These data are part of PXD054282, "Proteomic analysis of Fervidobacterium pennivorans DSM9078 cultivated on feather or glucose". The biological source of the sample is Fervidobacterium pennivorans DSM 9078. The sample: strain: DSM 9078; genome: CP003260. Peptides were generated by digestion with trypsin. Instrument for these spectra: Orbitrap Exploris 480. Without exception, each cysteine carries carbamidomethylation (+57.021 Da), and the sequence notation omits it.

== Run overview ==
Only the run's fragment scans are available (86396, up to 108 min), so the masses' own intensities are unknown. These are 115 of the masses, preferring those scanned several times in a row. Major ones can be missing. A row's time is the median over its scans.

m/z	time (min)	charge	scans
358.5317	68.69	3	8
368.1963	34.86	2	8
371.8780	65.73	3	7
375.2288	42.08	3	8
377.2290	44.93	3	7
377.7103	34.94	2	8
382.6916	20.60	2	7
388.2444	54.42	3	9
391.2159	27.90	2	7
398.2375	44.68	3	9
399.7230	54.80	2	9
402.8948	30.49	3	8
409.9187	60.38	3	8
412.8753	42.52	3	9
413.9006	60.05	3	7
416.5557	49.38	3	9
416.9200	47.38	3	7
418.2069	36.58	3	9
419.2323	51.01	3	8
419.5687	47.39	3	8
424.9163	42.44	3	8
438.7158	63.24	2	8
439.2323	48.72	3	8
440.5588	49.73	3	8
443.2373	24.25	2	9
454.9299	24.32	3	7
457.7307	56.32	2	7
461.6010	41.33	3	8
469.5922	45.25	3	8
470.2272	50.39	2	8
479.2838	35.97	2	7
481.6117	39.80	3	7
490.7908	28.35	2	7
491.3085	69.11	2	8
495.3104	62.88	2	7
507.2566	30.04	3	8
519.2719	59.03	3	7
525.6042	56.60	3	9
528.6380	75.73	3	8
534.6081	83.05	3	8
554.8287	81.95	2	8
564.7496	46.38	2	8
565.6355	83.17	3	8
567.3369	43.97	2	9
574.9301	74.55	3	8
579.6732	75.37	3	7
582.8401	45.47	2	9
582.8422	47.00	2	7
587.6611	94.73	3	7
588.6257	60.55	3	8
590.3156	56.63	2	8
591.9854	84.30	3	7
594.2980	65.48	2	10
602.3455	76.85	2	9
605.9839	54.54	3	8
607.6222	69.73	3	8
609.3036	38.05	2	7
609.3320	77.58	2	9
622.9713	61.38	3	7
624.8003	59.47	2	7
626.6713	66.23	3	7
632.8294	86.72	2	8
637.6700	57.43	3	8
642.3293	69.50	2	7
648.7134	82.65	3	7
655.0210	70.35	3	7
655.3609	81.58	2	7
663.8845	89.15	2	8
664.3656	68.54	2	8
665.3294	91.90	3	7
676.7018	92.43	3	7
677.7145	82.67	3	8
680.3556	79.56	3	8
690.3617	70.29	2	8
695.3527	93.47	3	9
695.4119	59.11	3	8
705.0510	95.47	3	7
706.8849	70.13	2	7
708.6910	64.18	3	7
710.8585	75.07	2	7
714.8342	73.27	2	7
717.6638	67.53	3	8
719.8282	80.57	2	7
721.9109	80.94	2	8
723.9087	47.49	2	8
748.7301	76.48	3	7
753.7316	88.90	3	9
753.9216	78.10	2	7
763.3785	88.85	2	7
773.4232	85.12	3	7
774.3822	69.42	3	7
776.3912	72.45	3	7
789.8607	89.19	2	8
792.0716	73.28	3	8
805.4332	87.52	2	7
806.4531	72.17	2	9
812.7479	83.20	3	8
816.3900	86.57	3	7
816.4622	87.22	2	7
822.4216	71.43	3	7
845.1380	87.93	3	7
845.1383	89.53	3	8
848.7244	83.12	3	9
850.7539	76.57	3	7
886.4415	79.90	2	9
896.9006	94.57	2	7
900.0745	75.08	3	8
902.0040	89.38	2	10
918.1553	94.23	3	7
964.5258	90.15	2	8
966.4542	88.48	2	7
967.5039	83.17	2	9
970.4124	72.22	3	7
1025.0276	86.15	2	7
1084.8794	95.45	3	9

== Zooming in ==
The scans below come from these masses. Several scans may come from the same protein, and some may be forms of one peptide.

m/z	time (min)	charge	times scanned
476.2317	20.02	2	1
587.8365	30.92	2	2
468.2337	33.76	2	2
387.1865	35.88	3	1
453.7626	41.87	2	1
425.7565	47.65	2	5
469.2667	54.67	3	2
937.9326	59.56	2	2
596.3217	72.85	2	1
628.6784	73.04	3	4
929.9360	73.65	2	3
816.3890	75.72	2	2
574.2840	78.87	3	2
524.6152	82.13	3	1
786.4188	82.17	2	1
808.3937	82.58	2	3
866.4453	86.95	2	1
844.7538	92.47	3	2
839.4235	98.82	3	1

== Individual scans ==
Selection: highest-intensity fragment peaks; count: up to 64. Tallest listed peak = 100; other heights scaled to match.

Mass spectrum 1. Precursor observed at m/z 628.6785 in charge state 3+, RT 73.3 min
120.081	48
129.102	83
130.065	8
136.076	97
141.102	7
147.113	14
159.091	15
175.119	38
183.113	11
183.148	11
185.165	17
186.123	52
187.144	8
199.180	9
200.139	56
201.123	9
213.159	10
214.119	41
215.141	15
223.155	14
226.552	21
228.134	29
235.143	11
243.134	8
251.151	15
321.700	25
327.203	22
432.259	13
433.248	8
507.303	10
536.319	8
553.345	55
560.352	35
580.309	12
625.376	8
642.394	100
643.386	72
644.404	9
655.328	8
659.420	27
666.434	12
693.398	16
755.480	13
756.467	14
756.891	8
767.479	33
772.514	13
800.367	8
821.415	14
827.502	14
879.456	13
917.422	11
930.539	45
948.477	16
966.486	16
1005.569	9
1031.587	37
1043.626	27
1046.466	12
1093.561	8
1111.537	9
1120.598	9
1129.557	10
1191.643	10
Fragment annotation: 136.08 (Y immonium), 175.12 (y1), 223.16 (a2), 251.15 (b2), 321.70 (y5^2), 432.26 (y3), 580.31 (b5), 625.38 (y5-17), 642.39 (y5), 693.40 (b6), 755.48 (y6), 879.46 (b8), 948.48 (b9-18), 966.49 (b9), 1005.57 (y8), 1111.54 (b10-18), 1120.60 (y9), 1129.56 (b10), 1191.64 (y10)
Best hit: HLLDTIADSYIPLKER
P(correct): 0.99

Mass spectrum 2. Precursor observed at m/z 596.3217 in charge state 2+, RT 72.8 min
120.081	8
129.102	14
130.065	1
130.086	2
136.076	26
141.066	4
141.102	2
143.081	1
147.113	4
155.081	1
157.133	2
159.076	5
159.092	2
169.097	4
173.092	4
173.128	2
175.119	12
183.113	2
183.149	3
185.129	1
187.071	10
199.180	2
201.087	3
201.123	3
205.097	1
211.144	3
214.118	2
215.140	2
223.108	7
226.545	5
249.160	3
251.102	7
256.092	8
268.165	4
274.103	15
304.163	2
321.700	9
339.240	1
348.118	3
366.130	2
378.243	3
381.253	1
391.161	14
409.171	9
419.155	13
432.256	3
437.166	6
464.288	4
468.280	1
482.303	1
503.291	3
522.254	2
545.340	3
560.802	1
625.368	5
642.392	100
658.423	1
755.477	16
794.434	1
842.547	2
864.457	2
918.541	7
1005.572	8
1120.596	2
Relative to scan 1, this peptide measures about 692.38 Da lighter. The peaks in common include that scan's y1, y3, y5, y5^2, y6, y8 and y9. Moved by the same mass: that scan's b8 to 187.07 (b2 here), b9 to 274.10 (b3 here), b10 to 437.17 (b4 here).
Fragment annotation: 136.08 (Y immonium), 159.08 (a2), 175.12 (y1), 183.15 (int IP-28), 187.07 (b2), 211.14 (int IP), 223.11 (int SY-28), 251.10 (int SY), 256.09 (b3-18), 274.10 (b3), 304.16 (y2), 321.70 (y5^2), 339.24 (int PLK), 348.12 (int DSY-18), 366.13 (int DSY), 378.24 (y6^2), 409.17 (a4), 419.16 (b4-18), 432.26 (y3), 437.17 (b4), 468.28 (int PLKE), 503.29 (y8^2), 545.34 (y4), 560.80 (y9^2), 625.37 (y5-17), 642.39 (y5), 755.48 (y6), 918.54 (y7), 1005.57 (y8), 1120.60 (y9)
Best hit: ADSYIPLKER
P(correct): 0.99

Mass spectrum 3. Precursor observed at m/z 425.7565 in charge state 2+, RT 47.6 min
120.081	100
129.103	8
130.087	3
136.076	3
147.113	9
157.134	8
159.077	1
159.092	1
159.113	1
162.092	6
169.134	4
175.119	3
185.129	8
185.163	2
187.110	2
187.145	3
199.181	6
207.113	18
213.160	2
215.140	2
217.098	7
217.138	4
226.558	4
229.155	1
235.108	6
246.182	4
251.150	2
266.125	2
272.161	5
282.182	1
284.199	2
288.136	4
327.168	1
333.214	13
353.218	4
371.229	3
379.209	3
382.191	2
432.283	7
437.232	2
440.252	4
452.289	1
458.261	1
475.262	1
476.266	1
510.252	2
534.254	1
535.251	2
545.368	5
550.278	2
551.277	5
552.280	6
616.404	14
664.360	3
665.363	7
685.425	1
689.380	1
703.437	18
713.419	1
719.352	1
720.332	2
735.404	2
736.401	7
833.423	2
Fragment annotation: 120.08 (F immonium), 129.10 (y1-18), 130.09 (y1-17), 147.11 (y1), 157.13 (int AL-28), 159.08 (int SA), 185.13 (int AL), 185.16 (int LV-28), 207.11 (a2), 213.16 (int LV), 217.10 (b2-18), 229.16 (y2-17), 235.11 (b2), 246.18 (y2), 272.16 (int SAL), 284.20 (int ALV), 288.14 (b3-18), 333.21 (y3), 371.23 (int SALV), 432.28 (y4), 545.37 (y5), 616.40 (y6), 685.43 (y7-18), 703.44 (y7)
Best hit: FSALVSVK
P(correct): 0.50
Competing matches: FSAIVSVK, 0.50
Mass alone cannot separate the I and L versions.

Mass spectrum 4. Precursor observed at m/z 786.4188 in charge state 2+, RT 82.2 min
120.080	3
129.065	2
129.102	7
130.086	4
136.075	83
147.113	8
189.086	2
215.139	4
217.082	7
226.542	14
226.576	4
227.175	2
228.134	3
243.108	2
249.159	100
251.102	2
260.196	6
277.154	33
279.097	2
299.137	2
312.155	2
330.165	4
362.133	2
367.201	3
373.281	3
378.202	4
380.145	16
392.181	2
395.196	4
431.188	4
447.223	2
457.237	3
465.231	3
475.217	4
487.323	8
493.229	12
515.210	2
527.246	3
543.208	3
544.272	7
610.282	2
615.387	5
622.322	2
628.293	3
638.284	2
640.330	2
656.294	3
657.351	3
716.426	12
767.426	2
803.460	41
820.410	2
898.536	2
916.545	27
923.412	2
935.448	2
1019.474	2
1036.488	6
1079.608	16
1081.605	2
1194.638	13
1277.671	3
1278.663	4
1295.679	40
Fragment annotation: 129.10 (y1-18), 130.09 (y1-17), 136.08 (Y immonium), 147.11 (y1), 189.09 (int ST), 215.14 (int IT), 217.08 (int TD), 227.18 (int LI), 228.13 (int NL), 243.11 (int QN), 249.16 (a2), 251.10 (int DY-28), 260.20 (y2), 277.15 (b2), 279.10 (int DY), 312.16 (int ITD-18), 330.17 (int ITD), 362.13 (int TDY-18), 373.28 (y3), 378.20 (b3), 380.15 (int TDY), 392.18 (int DYL), 431.19 (int STQN), 457.24 (int TQNL), 465.23 (a4), 475.22 (b4-18), 487.32 (y4), 493.23 (b4), 615.39 (y5), 628.29 (a5), 638.28 (b5-18), 656.29 (b5), 716.43 (y6), 803.46 (y7), 898.54 (y8-18), 916.55 (y8), 1079.61 (y9), 1194.64 (y10), 1277.67 (y11-18), 1278.66 (y11-17), 1295.68 (y11)
Best hit: YITDYLSTQNLIK
P(correct): 0.99

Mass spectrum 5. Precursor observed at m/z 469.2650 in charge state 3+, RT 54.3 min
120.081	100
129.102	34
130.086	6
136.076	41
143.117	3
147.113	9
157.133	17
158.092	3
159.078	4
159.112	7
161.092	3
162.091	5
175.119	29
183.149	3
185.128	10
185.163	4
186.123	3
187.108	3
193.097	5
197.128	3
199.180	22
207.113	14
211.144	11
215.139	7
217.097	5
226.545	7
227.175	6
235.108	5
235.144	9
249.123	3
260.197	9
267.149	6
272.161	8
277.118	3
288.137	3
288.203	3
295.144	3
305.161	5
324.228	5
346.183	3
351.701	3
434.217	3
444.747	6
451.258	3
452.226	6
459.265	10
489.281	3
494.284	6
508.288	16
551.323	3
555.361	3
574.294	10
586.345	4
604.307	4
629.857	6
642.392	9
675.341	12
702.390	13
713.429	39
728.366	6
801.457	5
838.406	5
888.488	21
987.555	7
Fragment annotation: 120.08 (F immonium), 157.13 (int AL-28), 158.09 (y1-17), 159.08 (int SA), 159.11 (int VS-28), 175.12 (y1), 185.13 (int AL), 187.11 (int VS), 207.11 (a2), 217.10 (b2-18), 235.11 (b2), 272.16 (int SAL), 288.14 (b3-18), 346.18 (y3), 351.70 (y6^2), 444.75 (y8^2), 459.27 (y4), 494.28 (y9^2), 574.29 (y5), 586.35 (y11^2), 629.86 (y12^2), 702.39 (y6), 801.46 (y7), 888.49 (y8), 987.56 (y9)
Best hit: FSALVSVKDIGNR
P(correct): 0.50
Competing matches: FSAIVSVKDIGNR, 0.50
Mass alone cannot separate the I and L versions.

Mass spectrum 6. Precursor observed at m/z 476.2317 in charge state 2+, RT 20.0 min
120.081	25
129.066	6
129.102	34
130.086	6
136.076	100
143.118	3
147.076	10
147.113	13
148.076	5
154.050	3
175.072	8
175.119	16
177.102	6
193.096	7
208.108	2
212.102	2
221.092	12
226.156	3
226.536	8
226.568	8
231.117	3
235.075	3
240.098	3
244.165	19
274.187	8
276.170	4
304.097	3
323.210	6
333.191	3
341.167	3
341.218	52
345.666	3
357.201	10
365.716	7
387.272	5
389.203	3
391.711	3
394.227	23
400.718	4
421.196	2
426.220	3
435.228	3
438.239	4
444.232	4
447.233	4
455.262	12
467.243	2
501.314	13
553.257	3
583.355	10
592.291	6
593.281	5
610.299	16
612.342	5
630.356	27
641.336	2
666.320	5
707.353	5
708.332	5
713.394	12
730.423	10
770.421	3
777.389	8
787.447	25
Fragment annotation: 147.08 (a2), 175.07 (b2), 175.12 (y1), 274.19 (y2), 304.10 (b3-18), 357.20 (y6-64^2), 387.27 (y3), 389.20 (y6^2), 444.23 (p-64^2), 501.31 (y4), 612.34 (y5-18), 630.36 (y5), 713.39 (y6-64), 777.39 (y6)
Best hit: SSM[+15.9949]ENLVR
P(correct): 0.99
Likely interfering peptide: YGFKNPPK (2+, m/z 475.76): 147.11 (y1), 221.09 (b2), 244.17 (y2), 341.22 (y3), 455.26 (y4), 583.36 (y5), 610.30 (b5), 707.35 (b6), 730.42 (y6), 787.45 (y7)

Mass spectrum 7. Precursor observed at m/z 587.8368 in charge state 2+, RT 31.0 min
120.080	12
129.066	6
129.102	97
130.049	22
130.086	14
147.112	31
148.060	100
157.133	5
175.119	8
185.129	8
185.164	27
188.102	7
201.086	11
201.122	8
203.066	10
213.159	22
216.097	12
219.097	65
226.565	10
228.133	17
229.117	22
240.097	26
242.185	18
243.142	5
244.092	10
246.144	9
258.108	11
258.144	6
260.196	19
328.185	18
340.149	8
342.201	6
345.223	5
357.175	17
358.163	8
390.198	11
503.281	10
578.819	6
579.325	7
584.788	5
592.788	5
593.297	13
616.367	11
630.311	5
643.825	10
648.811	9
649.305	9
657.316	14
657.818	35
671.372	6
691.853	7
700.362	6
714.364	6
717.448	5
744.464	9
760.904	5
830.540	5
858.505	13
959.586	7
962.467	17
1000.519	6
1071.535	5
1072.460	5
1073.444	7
Fragment annotation: 129.10 (y1-18), 130.09 (y1-17), 147.11 (y1), 188.10 (a2), 216.10 (b2), 242.19 (y2-18), 260.20 (y2), 579.33 (p-17^2), 717.45 (y6), 830.54 (y7)
Best hit: NTELKESILK
P(correct): 0.90

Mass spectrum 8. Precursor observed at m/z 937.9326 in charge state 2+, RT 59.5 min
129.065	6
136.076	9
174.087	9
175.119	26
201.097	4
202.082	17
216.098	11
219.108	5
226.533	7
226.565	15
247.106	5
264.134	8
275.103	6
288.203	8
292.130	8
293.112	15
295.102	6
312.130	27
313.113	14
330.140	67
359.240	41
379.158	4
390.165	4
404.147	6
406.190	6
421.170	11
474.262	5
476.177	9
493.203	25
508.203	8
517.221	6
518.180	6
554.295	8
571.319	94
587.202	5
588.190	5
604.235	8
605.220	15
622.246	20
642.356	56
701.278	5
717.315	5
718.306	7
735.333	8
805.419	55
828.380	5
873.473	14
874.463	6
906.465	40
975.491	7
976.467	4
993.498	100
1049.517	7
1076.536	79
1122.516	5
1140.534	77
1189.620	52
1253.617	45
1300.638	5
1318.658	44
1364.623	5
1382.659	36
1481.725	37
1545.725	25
Fragment annotation: 136.08 (Y immonium), 174.09 (a2), 175.12 (y1), 202.08 (b2), 216.10 (int SQ), 264.13 (int QY-28), 275.10 (int YE-18), 288.20 (y2), 292.13 (int QY), 293.11 (int YE), 312.13 (b3-18), 313.11 (b3-17), 330.14 (b3), 359.24 (y3), 379.16 (int SQY), 421.17 (int QYE), 474.26 (y4), 476.18 (b4-17), 493.20 (b4), 508.20 (int SQYE), 554.30 (y5-17), 571.32 (y5), 604.24 (b5-18), 605.22 (b5-17), 622.25 (b5), 642.36 (y6), 717.32 (b6-18), 718.31 (b6-17), 735.33 (b6), 805.42 (y7), 906.47 (y8), 975.49 (y9-18), 976.47 (y9-17), 993.50 (y9), 1076.54 (y10-64), 1122.52 (y10-18), 1140.53 (y10), 1189.62 (y11-64), 1253.62 (y11), 1318.66 (y12-64), 1382.66 (y12), 1481.73 (y13-64), 1545.73 (y13)
Best hit: NSQYEIM[+15.9949]STYAPDALR
P(correct): 0.99

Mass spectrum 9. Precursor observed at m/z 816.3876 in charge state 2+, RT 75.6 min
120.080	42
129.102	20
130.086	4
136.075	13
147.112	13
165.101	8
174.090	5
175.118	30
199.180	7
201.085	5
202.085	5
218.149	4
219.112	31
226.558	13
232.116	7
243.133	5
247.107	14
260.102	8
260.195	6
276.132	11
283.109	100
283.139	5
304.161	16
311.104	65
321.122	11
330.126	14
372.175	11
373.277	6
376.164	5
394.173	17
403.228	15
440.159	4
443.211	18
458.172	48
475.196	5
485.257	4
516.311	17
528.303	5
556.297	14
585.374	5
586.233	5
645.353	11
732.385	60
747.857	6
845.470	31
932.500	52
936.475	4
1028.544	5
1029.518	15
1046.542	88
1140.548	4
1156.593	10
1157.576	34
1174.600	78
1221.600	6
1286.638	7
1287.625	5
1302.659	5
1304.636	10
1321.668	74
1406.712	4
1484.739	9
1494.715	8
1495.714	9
Fragment annotation: 120.08 (F immonium), 136.08 (Y immonium), 175.12 (y1), 243.13 (int EL), 247.11 (b2-64), 276.13 (int FQ), 283.11 (a2), 304.16 (y2), 311.10 (b2), 394.17 (b3-64), 403.23 (y3), 440.16 (b3-18), 458.17 (b3), 516.31 (y4), 586.23 (b4), 645.35 (y5), 732.39 (y6), 845.47 (y7), 932.50 (y8), 1029.52 (y9-17), 1046.54 (y9), 1156.59 (y10-18), 1157.58 (y10-17), 1174.60 (y10), 1304.64 (y11-17), 1321.67 (y11), 1484.74 (y12)
Best hit: M[+15.9949]YFQNSISELVER
P(correct): 0.99

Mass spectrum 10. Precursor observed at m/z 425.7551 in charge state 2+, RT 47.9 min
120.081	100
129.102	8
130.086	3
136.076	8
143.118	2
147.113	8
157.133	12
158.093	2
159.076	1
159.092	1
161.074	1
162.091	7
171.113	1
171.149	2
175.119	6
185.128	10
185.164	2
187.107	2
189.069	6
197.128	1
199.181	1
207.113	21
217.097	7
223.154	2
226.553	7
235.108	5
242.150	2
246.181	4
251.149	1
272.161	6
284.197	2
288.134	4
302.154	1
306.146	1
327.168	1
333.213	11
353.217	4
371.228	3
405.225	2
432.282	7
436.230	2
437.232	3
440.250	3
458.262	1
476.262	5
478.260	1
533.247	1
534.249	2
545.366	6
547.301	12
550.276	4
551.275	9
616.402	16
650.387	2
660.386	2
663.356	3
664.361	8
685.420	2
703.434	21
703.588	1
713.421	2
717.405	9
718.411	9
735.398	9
Fragment annotation: 120.08 (F immonium), 129.10 (y1-18), 130.09 (y1-17), 147.11 (y1), 157.13 (int AL-28), 159.08 (int SA), 185.13 (int AL), 187.11 (int VS), 207.11 (a2), 217.10 (b2-18), 235.11 (b2), 246.18 (y2), 272.16 (int SAL), 284.20 (int ALV), 288.13 (b3-18), 306.15 (b3), 333.21 (y3), 371.23 (int SALV), 432.28 (y4), 545.37 (y5), 616.40 (y6), 685.42 (y7-18), 703.43 (y7)
Best hit: FSALVSVK
P(correct): 0.50
Competing matches: FSAIVSVK, 0.50
Mass alone cannot separate the I and L versions.
Likely interfering peptide: MGIAAVMR (2+, m/z 424.73): 175.12 (y1), 189.07 (b2), 302.15 (b3), 405.23 (y3), 476.26 (y4), 547.30 (y5), 660.39 (y6), 717.41 (y7)

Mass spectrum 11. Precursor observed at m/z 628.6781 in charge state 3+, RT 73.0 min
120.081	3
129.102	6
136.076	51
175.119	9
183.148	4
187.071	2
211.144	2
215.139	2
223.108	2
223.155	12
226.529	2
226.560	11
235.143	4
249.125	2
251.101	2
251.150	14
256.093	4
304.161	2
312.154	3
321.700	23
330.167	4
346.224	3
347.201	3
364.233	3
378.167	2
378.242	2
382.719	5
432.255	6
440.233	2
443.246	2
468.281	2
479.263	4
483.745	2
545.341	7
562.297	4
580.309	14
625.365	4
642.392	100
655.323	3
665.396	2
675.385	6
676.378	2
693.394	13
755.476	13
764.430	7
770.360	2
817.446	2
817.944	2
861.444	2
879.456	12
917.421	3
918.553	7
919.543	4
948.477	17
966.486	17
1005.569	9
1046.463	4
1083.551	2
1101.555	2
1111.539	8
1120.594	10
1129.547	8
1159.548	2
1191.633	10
The same precursor as scan 1 and at about the same time. The peaks in common include that scan's y1, y3, y5, y5^2, y6, y8, y9 and y10.
Fragment annotation: 136.08 (Y immonium), 175.12 (y1), 183.15 (int IP-28), 187.07 (int AD), 211.14 (int IP), 215.14 (int TI), 223.11 (int SY-28), 223.16 (a2), 251.10 (int SY), 251.15 (b2), 304.16 (y2), 312.15 (int LDT-18), 321.70 (y5^2), 330.17 (int LDT), 346.22 (b3-18), 347.20 (b6^2), 364.23 (b3), 378.24 (y6^2), 382.72 (b7^2), 432.26 (y3), 440.23 (b8^2), 443.25 (int LLDT), 468.28 (int PLKE), 479.26 (b4), 483.75 (b9^2), 545.34 (y4), 562.30 (b5-18), 580.31 (b5), 625.37 (y5-17), 642.39 (y5), 665.40 (a6), 675.39 (b6-18), 693.39 (b6), 755.48 (y6), 764.43 (b7), 817.45 (y14^2), 817.94 (y14^2 isotope), 861.44 (b8-18), 879.46 (b8), 948.48 (b9-18), 966.49 (b9), 1005.57 (y8), 1101.56 (a10), 1111.54 (b10-18), 1120.59 (y9), 1129.55 (b10), 1191.63 (y10)
Best hit: HLLDTIADSYIPLKER
P(correct): 0.99

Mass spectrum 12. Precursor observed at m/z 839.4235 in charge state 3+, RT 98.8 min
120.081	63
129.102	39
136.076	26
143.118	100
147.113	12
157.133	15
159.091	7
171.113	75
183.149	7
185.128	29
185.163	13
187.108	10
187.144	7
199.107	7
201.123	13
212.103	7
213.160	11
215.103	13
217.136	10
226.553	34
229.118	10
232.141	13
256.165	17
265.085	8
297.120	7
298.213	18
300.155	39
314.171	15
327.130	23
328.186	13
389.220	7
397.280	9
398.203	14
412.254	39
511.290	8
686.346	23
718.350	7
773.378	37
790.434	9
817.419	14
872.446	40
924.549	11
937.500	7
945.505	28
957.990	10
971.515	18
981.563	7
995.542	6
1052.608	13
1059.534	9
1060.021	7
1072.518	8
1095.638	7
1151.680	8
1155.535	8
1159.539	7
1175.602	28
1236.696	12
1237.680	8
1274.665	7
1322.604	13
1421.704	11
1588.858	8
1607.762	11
Fragment annotation: 120.08 (F immonium), 129.10 (y1-18), 136.08 (Y immonium), 143.12 (a2), 147.11 (y1), 159.09 (W immonium), 171.11 (b2), 300.16 (b3), 398.20 (int PTAQ), 511.29 (int PTAQI), 1059.53 (y18^2), 1072.52 (y9), 1159.54 (y10), 1322.60 (y11), 1421.70 (y12), 1607.76 (y13)
Best hit: GIEVPTAQIWVYSFMDKGEAFK
P(correct): 0.90
Likely interfering peptide: LAIVLDDKVQFVGFVVSPIEDGR (3+, m/z 839.46): 185.13 (b2), 232.14 (y2), 298.21 (b3), 397.28 (b4), 686.35 (y6), 773.38 (y7), 872.45 (y8), 971.52 (y9), 1095.64 (b10), 1175.60 (y11)

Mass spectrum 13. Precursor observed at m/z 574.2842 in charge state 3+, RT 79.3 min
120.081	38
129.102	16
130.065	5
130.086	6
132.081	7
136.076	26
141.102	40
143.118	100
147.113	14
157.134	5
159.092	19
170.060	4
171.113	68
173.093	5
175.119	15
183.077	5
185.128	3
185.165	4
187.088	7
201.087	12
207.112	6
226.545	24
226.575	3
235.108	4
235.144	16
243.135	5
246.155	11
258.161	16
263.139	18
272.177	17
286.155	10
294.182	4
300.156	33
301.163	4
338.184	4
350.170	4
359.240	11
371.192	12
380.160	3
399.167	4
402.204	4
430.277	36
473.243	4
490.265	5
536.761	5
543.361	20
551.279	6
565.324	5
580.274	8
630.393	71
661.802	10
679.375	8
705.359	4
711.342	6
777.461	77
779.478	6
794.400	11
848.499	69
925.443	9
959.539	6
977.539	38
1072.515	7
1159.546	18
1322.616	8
Compared with scan 12, the neutral mass is about 795.42 Da lighter. Shared peaks include that scan's y1, y9, y10 and y11.
Fragment annotation: 120.08 (F immonium), 129.10 (y1-18), 130.09 (y1-17), 136.08 (Y immonium), 147.11 (y1), 159.09 (W immonium), 272.18 (a2), 294.18 (y2), 350.17 (int VYS), 536.76 (y9^2), 551.28 (y5), 580.27 (y10^2), 661.80 (y11^2), 679.38 (y6), 711.34 (y12^2), 794.40 (y7), 925.44 (y8), 1072.52 (y9), 1159.55 (y10), 1322.62 (y11)
Best hit: IWVYSFMDKGEAFK
P(correct): 0.99

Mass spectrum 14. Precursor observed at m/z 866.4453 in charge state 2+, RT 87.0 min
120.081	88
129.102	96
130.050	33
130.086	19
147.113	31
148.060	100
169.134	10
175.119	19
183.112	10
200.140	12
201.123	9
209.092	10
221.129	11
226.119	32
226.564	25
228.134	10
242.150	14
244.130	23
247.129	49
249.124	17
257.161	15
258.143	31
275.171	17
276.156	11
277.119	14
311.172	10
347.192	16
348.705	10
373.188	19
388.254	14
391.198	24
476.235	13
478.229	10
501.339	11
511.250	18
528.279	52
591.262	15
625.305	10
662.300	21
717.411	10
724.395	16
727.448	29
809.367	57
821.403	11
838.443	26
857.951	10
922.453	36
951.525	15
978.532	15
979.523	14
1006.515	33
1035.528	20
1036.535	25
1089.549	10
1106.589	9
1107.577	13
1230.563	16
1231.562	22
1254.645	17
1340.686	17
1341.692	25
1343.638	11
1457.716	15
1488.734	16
Fragment annotation: 120.08 (F immonium), 129.10 (y1-18), 130.09 (y1-17), 147.11 (y1), 226.12 (b2-18), 244.13 (b2), 257.16 (y2-18), 258.14 (y2-17), 275.17 (y2), 373.19 (b3-18), 388.25 (y3), 391.20 (b3), 478.23 (b4), 501.34 (y4), 625.31 (b5), 717.41 (y6), 978.53 (y8), 1089.55 (y9-17), 1106.59 (y9), 1230.56 (b10), 1231.56 (b10 isotope), 1340.69 (y11), 1341.69 (y11 isotope), 1343.64 (b11)
Best hit: DKFSFQNFSELLQK with an M+1 precursor
P(correct): 0.99

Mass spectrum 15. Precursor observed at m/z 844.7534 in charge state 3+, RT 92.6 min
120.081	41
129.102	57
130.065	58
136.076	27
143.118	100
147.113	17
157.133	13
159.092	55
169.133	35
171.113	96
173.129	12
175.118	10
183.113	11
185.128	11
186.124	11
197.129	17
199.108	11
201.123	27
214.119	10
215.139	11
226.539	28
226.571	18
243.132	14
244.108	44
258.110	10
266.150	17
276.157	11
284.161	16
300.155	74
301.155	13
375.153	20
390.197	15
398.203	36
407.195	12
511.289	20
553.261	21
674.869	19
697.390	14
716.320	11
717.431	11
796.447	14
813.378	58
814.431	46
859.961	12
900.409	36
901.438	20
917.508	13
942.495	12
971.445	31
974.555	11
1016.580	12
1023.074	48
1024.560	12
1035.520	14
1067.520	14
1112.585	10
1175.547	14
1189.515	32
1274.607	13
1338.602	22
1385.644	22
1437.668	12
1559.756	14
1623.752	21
Compared with scan 12, the neutral mass is about 15.99 Da heavier. The peaks in common include scan 12's b2, b3 and y1. Moved by the same mass, divided by the ion's charge: scan 12's y10 to 1175.55, y11 to 1338.60, y12 to 1437.67, y13 to 1623.75, y18^2 to 1067.52.
Fragment annotation: 120.08 (F immonium), 129.10 (y1-18), 136.08 (Y immonium), 143.12 (a2), 147.11 (y1), 159.09 (W immonium), 171.11 (b2), 183.11 (y3^2), 258.11 (int GEA), 300.16 (b3), 398.20 (int PTAQ), 511.29 (int PTAQI), 1035.52 (y18-64^2), 1067.52 (y18^2), 1175.55 (y10), 1274.61 (y11-64), 1338.60 (y11), 1437.67 (y12), 1559.76 (y13-64), 1623.75 (y13)
Best hit: GIEVPTAQIWVYSFM[+15.9949]DKGEAFK
P(correct): 0.90

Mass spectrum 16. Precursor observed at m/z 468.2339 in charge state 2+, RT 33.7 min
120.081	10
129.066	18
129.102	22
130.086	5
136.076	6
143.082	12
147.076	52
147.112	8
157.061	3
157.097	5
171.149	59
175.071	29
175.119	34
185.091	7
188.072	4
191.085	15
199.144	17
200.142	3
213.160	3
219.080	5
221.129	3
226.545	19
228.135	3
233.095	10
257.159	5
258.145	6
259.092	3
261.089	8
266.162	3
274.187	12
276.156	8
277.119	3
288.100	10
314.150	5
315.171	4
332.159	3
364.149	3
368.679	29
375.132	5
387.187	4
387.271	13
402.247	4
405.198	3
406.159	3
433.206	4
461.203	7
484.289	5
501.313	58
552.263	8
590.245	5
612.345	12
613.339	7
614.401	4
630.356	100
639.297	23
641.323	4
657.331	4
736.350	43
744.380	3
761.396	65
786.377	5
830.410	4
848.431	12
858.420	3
Relative to scan 6, the neutral mass is about 16.00 Da lighter. The peaks in common include that scan's b2, y1, y2, y3, y4 and y5. Shifted by that mass: that scan's y6 to 761.40.
Fragment annotation: 147.08 (a2), 157.06 (b2-18), 175.07 (b2), 175.12 (y1), 191.09 (int SM-28), 213.16 (int LV), 219.08 (int SM), 228.14 (int NL), 233.10 (int ME-28), 257.16 (y2-17), 261.09 (int ME), 274.19 (y2), 288.10 (b3-18), 375.13 (int MEN), 387.27 (y3), 484.29 (y4-17), 501.31 (y4), 612.35 (y5-18), 630.36 (y5), 761.40 (y6), 830.41 (y7-18), 848.43 (y7)
Best hit: SSMENLVR
P(correct): 0.99

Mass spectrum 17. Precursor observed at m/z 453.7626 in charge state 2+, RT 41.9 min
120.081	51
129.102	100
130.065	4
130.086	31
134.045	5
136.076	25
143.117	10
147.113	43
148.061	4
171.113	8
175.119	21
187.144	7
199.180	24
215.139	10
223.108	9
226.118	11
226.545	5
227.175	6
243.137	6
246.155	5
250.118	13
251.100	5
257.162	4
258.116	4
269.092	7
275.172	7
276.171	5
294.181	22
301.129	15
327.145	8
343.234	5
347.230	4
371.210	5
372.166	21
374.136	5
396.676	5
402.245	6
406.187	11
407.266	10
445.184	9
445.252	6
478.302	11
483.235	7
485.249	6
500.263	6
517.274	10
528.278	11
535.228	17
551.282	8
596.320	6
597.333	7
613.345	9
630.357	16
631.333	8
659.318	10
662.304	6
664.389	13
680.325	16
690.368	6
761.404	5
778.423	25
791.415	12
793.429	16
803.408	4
Fragment annotation: 120.08 (F immonium), 129.10 (y1-18), 130.09 (y1-17), 147.11 (y1), 226.12 (b2-17), 276.17 (y2-18), 294.18 (y2), 371.21 (int WAL), 372.17 (int NWA), 407.27 (y3), 445.25 (p-17^2), 478.30 (y4), 483.24 (b4-17), 485.25 (int NWAL), 500.26 (b4), 596.32 (b5-17), 613.35 (b5), 664.39 (y5), 761.40 (y6-17), 778.42 (y6)
Best hit: KNWALFK
P(correct): 0.99

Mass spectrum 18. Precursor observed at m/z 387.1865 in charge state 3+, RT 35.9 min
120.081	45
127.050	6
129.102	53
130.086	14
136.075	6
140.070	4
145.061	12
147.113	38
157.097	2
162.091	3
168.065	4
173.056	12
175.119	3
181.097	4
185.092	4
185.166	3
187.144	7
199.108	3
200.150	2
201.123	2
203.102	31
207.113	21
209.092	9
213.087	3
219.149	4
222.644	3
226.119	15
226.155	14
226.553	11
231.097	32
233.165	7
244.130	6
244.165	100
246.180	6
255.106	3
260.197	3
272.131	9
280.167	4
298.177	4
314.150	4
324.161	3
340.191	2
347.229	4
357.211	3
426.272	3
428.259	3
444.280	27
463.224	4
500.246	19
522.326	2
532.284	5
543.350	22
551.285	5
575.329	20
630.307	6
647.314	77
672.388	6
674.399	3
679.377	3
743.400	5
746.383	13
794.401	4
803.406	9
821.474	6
Compared with scan 13, this peptide measures about 561.29 Da lighter. Recurring here: that scan's y1, y5, y6 and y7.
Fragment annotation: 120.08 (F immonium), 129.10 (y1-18), 130.09 (y1-17), 147.11 (y1), 207.11 (a2), 340.19 (y6^2), 463.22 (y8^2), 551.29 (y5), 679.38 (y6), 794.40 (y7)
Best hit: SFMDKGEAFK
P(correct): 0.80
Competing matches: something unlisted, 0.20

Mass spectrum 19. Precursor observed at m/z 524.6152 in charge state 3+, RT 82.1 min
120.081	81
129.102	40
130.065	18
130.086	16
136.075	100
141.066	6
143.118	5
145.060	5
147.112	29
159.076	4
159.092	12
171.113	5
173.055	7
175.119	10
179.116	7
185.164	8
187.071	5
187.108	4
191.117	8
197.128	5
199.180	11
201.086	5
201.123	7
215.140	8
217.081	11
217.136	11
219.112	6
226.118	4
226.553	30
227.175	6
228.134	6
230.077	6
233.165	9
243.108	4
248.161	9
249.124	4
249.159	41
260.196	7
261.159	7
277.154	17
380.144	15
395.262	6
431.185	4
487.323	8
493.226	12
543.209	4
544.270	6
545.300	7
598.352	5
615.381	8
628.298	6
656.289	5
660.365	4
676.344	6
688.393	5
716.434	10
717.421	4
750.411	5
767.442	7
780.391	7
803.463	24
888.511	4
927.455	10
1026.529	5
The same neutral mass as scan 4, at another charge and at about the same time. The peaks in common include scan 4's b4, b5, y1, y2, y4, y5, y6 and y7.
Fragment annotation: 129.10 (y1-18), 130.09 (y1-17), 136.08 (Y immonium), 147.11 (y1), 249.16 (a2), 260.20 (y2), 277.15 (b2), 380.14 (int TDY), 431.19 (int STQN), 487.32 (y4), 493.23 (b4), 598.35 (y5-17), 615.38 (y5), 628.30 (a5), 656.29 (b5), 716.43 (y6), 803.46 (y7)
Best hit: YITDYLSTQNLIK
P(correct): 0.99

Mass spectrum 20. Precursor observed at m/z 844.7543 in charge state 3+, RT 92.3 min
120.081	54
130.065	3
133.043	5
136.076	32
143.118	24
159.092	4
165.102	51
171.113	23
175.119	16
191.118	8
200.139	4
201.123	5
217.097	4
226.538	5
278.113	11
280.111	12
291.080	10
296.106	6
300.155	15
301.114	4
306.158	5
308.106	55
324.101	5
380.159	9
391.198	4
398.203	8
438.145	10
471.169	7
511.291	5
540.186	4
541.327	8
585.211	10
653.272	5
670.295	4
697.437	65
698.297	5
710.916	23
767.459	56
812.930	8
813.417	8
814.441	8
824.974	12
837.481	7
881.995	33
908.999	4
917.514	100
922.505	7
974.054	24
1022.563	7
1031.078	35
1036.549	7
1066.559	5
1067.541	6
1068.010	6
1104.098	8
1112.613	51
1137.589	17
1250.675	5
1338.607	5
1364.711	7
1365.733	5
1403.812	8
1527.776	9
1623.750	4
Same precursor as scan 15 and at about the same time. The peaks in common include that scan's b2, b3, y11 and y13.
Fragment annotation: 120.08 (F immonium), 136.08 (Y immonium), 143.12 (a2), 159.09 (W immonium), 171.11 (b2), 300.16 (b3), 1338.61 (y11), 1623.75 (y13)
Best hit: GIEVPTAQIWVYSFM[+15.9949]DKGEAFK
P(correct): 0.60
Competing matches: something unlisted, 0.40

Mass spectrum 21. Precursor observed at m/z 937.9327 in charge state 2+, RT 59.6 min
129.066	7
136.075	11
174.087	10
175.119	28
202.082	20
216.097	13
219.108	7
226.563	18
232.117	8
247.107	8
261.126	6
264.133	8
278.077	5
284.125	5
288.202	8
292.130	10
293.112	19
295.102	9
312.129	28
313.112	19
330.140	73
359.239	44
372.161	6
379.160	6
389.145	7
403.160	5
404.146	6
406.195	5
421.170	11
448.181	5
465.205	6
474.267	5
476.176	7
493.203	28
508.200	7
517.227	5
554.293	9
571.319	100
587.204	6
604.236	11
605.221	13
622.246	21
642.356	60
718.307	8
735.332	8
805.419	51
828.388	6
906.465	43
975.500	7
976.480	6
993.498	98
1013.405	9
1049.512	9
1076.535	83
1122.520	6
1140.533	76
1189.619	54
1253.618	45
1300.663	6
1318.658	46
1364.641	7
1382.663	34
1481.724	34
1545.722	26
The same precursor as scan 8 and at about the same time. The peaks in common include that scan's y6, y7, y8, y9, y10, y11, y12 and y13.
Fragment annotation: 136.08 (Y immonium), 174.09 (a2), 175.12 (y1), 202.08 (b2), 216.10 (int SQ), 261.13 (int IM[+15.9949]), 264.13 (int QY-28), 284.13 (int APD), 288.20 (y2), 292.13 (int QY), 293.11 (int YE), 312.13 (b3-18), 313.11 (b3-17), 330.14 (b3), 359.24 (y3), 379.16 (int SQY), 403.16 (int QYE-18), 406.20 (int YEI), 421.17 (int QYE), 465.21 (a4), 474.27 (y4), 476.18 (b4-17), 493.20 (b4), 508.20 (int SQYE), 554.29 (y5-17), 571.32 (y5), 604.24 (b5-18), 605.22 (b5-17), 622.25 (b5), 642.36 (y6), 718.31 (b6-17), 735.33 (b6), 805.42 (y7), 828.39 (y14-18^2), 906.47 (y8), 976.48 (y9-17), 993.50 (y9), 1076.54 (y10-64), 1122.52 (y10-18), 1140.53 (y10), 1189.62 (y11-64), 1253.62 (y11), 1318.66 (y12-64), 1364.64 (y12-18), 1382.66 (y12), 1481.72 (y13-64), 1545.72 (y13)
Best hit: NSQYEIM[+15.9949]STYAPDALR
P(correct): 0.99

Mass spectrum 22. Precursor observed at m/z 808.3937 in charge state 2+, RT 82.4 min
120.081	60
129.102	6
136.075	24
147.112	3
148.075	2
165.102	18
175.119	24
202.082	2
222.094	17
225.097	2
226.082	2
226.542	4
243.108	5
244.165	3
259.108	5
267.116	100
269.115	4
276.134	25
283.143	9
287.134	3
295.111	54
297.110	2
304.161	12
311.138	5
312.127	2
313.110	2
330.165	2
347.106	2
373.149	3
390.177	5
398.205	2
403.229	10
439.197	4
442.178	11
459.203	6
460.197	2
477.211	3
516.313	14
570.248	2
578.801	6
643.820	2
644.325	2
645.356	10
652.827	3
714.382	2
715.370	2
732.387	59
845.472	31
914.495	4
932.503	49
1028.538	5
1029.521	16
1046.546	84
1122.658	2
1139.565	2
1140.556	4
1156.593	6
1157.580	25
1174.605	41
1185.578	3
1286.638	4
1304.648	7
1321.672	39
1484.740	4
Relative to scan 9, the neutral mass is about 15.99 Da lighter. Recurring here: scan 9's y5, y6, y7, y8, y9, y10, y11 and y12. Moved by the same mass: that scan's b2 to 295.11, b3 to 442.18.
Fragment annotation: 120.08 (F immonium), 136.08 (Y immonium), 175.12 (y1), 202.08 (int NS), 243.11 (int QN), 267.12 (a2), 276.13 (int FQ), 283.14 (int YF-28), 287.13 (y2-17), 295.11 (b2), 304.16 (y2), 311.14 (int YF), 330.17 (int ISE), 390.18 (int FQN), 403.23 (y3), 439.20 (int YFQ), 442.18 (b3), 477.21 (int FQNS), 516.31 (y4), 578.80 (y10-18^2), 645.36 (y5), 652.83 (y11-17^2), 714.38 (y6-18), 732.39 (y6), 845.47 (y7), 914.50 (y8-18), 932.50 (y8), 1028.54 (y9-18), 1029.52 (y9-17), 1046.55 (y9), 1156.59 (y10-18), 1157.58 (y10-17), 1174.61 (y10), 1304.65 (y11-17), 1321.67 (y11), 1484.74 (y12)
Best hit: MYFQNSISELVER
P(correct): 0.99

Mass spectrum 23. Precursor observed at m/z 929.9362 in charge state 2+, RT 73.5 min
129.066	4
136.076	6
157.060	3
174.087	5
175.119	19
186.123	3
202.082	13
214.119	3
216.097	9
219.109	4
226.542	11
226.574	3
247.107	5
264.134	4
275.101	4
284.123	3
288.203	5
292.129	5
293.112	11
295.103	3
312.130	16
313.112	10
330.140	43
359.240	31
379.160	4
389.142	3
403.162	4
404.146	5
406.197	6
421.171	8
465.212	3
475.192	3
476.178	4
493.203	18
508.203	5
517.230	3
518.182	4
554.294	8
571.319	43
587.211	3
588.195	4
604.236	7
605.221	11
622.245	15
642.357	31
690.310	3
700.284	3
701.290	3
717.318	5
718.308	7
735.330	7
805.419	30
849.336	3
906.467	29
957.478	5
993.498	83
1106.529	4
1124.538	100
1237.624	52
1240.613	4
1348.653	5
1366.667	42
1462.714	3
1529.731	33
Against scan 8, this peptide measures about 15.99 Da lighter. Recurring here: that scan's y1, y2, y3, y5, y6, y7, y8 and y9. Moved by the same mass: scan 8's y10 to 1124.54, y11 to 1237.62, y12 to 1366.67, y13 to 1529.73.
Fragment annotation: 136.08 (Y immonium), 174.09 (a2), 175.12 (y1), 202.08 (b2), 216.10 (int SQ), 264.13 (int QY-28), 275.10 (int YE-18), 284.12 (int APD), 288.20 (y2), 292.13 (int QY), 293.11 (int YE), 312.13 (b3-18), 313.11 (b3-17), 330.14 (b3), 359.24 (y3), 379.16 (int SQY), 403.16 (int QYE-18), 406.20 (int YEI), 421.17 (int QYE), 465.21 (a4), 475.19 (b4-18), 476.18 (b4-17), 493.20 (b4), 508.20 (int SQYE), 554.29 (y5-17), 571.32 (y5), 604.24 (b5-18), 605.22 (b5-17), 622.25 (b5), 642.36 (y6), 717.32 (b6-18), 718.31 (b6-17), 735.33 (b6), 805.42 (y7), 849.34 (b7-17), 906.47 (y8), 993.50 (y9), 1106.53 (y10-18), 1124.54 (y10), 1237.62 (y11), 1348.65 (y12-18), 1366.67 (y12), 1529.73 (y13)
Best hit: NSQYEIMSTYAPDALR
P(correct): 0.99

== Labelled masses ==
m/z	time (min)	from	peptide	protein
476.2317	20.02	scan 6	SSM[+15.9949]ENLVR	ABC-type dipeptide/oligopeptide/nickel transport system, permease component (H9UDD6)
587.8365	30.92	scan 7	NTELKESILK	ABC-type dipeptide/oligopeptide/nickel transport system, permease component (H9UDD6)
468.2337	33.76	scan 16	SSMENLVR	ABC-type dipeptide/oligopeptide/nickel transport system, permease component (H9UDD6)
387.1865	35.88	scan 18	SFMDKGEAFK (uncertain)	ABC-type dipeptide/oligopeptide/nickel transport system, permease component (H9UDD6), if the peptide is right
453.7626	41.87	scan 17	KNWALFK	ABC-type dipeptide/oligopeptide/nickel transport system, permease component (H9UDD6)
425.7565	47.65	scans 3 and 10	FSALVSVK (I or L uncertain)	ABC-type dipeptide/oligopeptide/nickel transport system, permease component (H9UDD6)
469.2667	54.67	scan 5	FSALVSVKDIGNR (I or L uncertain)	ABC-type dipeptide/oligopeptide/nickel transport system, permease component (H9UDD6)
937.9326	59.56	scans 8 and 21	NSQYEIM[+15.9949]STYAPDALR	ABC-type dipeptide/oligopeptide/nickel transport system, permease component (H9UDD6)
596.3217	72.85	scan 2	ADSYIPLKER	ABC-type dipeptide/oligopeptide/nickel transport system, permease component (H9UDD6)
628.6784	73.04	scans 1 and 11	HLLDTIADSYIPLKER	ABC-type dipeptide/oligopeptide/nickel transport system, permease component (H9UDD6)
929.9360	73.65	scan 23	NSQYEIMSTYAPDALR	ABC-type dipeptide/oligopeptide/nickel transport system, permease component (H9UDD6)
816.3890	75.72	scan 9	M[+15.9949]YFQNSISELVER	ABC-type dipeptide/oligopeptide/nickel transport system, permease component (H9UDD6)
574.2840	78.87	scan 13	IWVYSFMDKGEAFK	ABC-type dipeptide/oligopeptide/nickel transport system, permease component (H9UDD6)
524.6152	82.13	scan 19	YITDYLSTQNLIK	ABC-type dipeptide/oligopeptide/nickel transport system, permease component (H9UDD6)
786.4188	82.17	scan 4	YITDYLSTQNLIK	ABC-type dipeptide/oligopeptide/nickel transport system, permease component (H9UDD6)
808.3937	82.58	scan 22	MYFQNSISELVER	ABC-type dipeptide/oligopeptide/nickel transport system, permease component (H9UDD6)
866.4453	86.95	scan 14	DKFSFQNFSELLQK with an M+1 precursor	ABC-type dipeptide/oligopeptide/nickel transport system, permease component (H9UDD6)
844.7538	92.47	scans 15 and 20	GIEVPTAQIWVYSFM[+15.9949]DKGEAFK	ABC-type dipeptide/oligopeptide/nickel transport system, permease component (H9UDD6)
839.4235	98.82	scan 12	GIEVPTAQIWVYSFMDKGEAFK	ABC-type dipeptide/oligopeptide/nickel transport system, permease component (H9UDD6)

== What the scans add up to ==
- Scans 1, 2, 3, 4, 5, 6, 7, 8, 9, 10, 11, 12, 13, 14, 15, 16, 17, 19, 21, 22 and 23: 13 peptides of ABC-type dipeptide/oligopeptide/nickel transport system, permease component (Ferpe_1460, H9UDD6). These scans cover residues 6-15, 27-33, 82-169 and 174-200 of its 828 residues. Scans 18 and 20 may belong here too.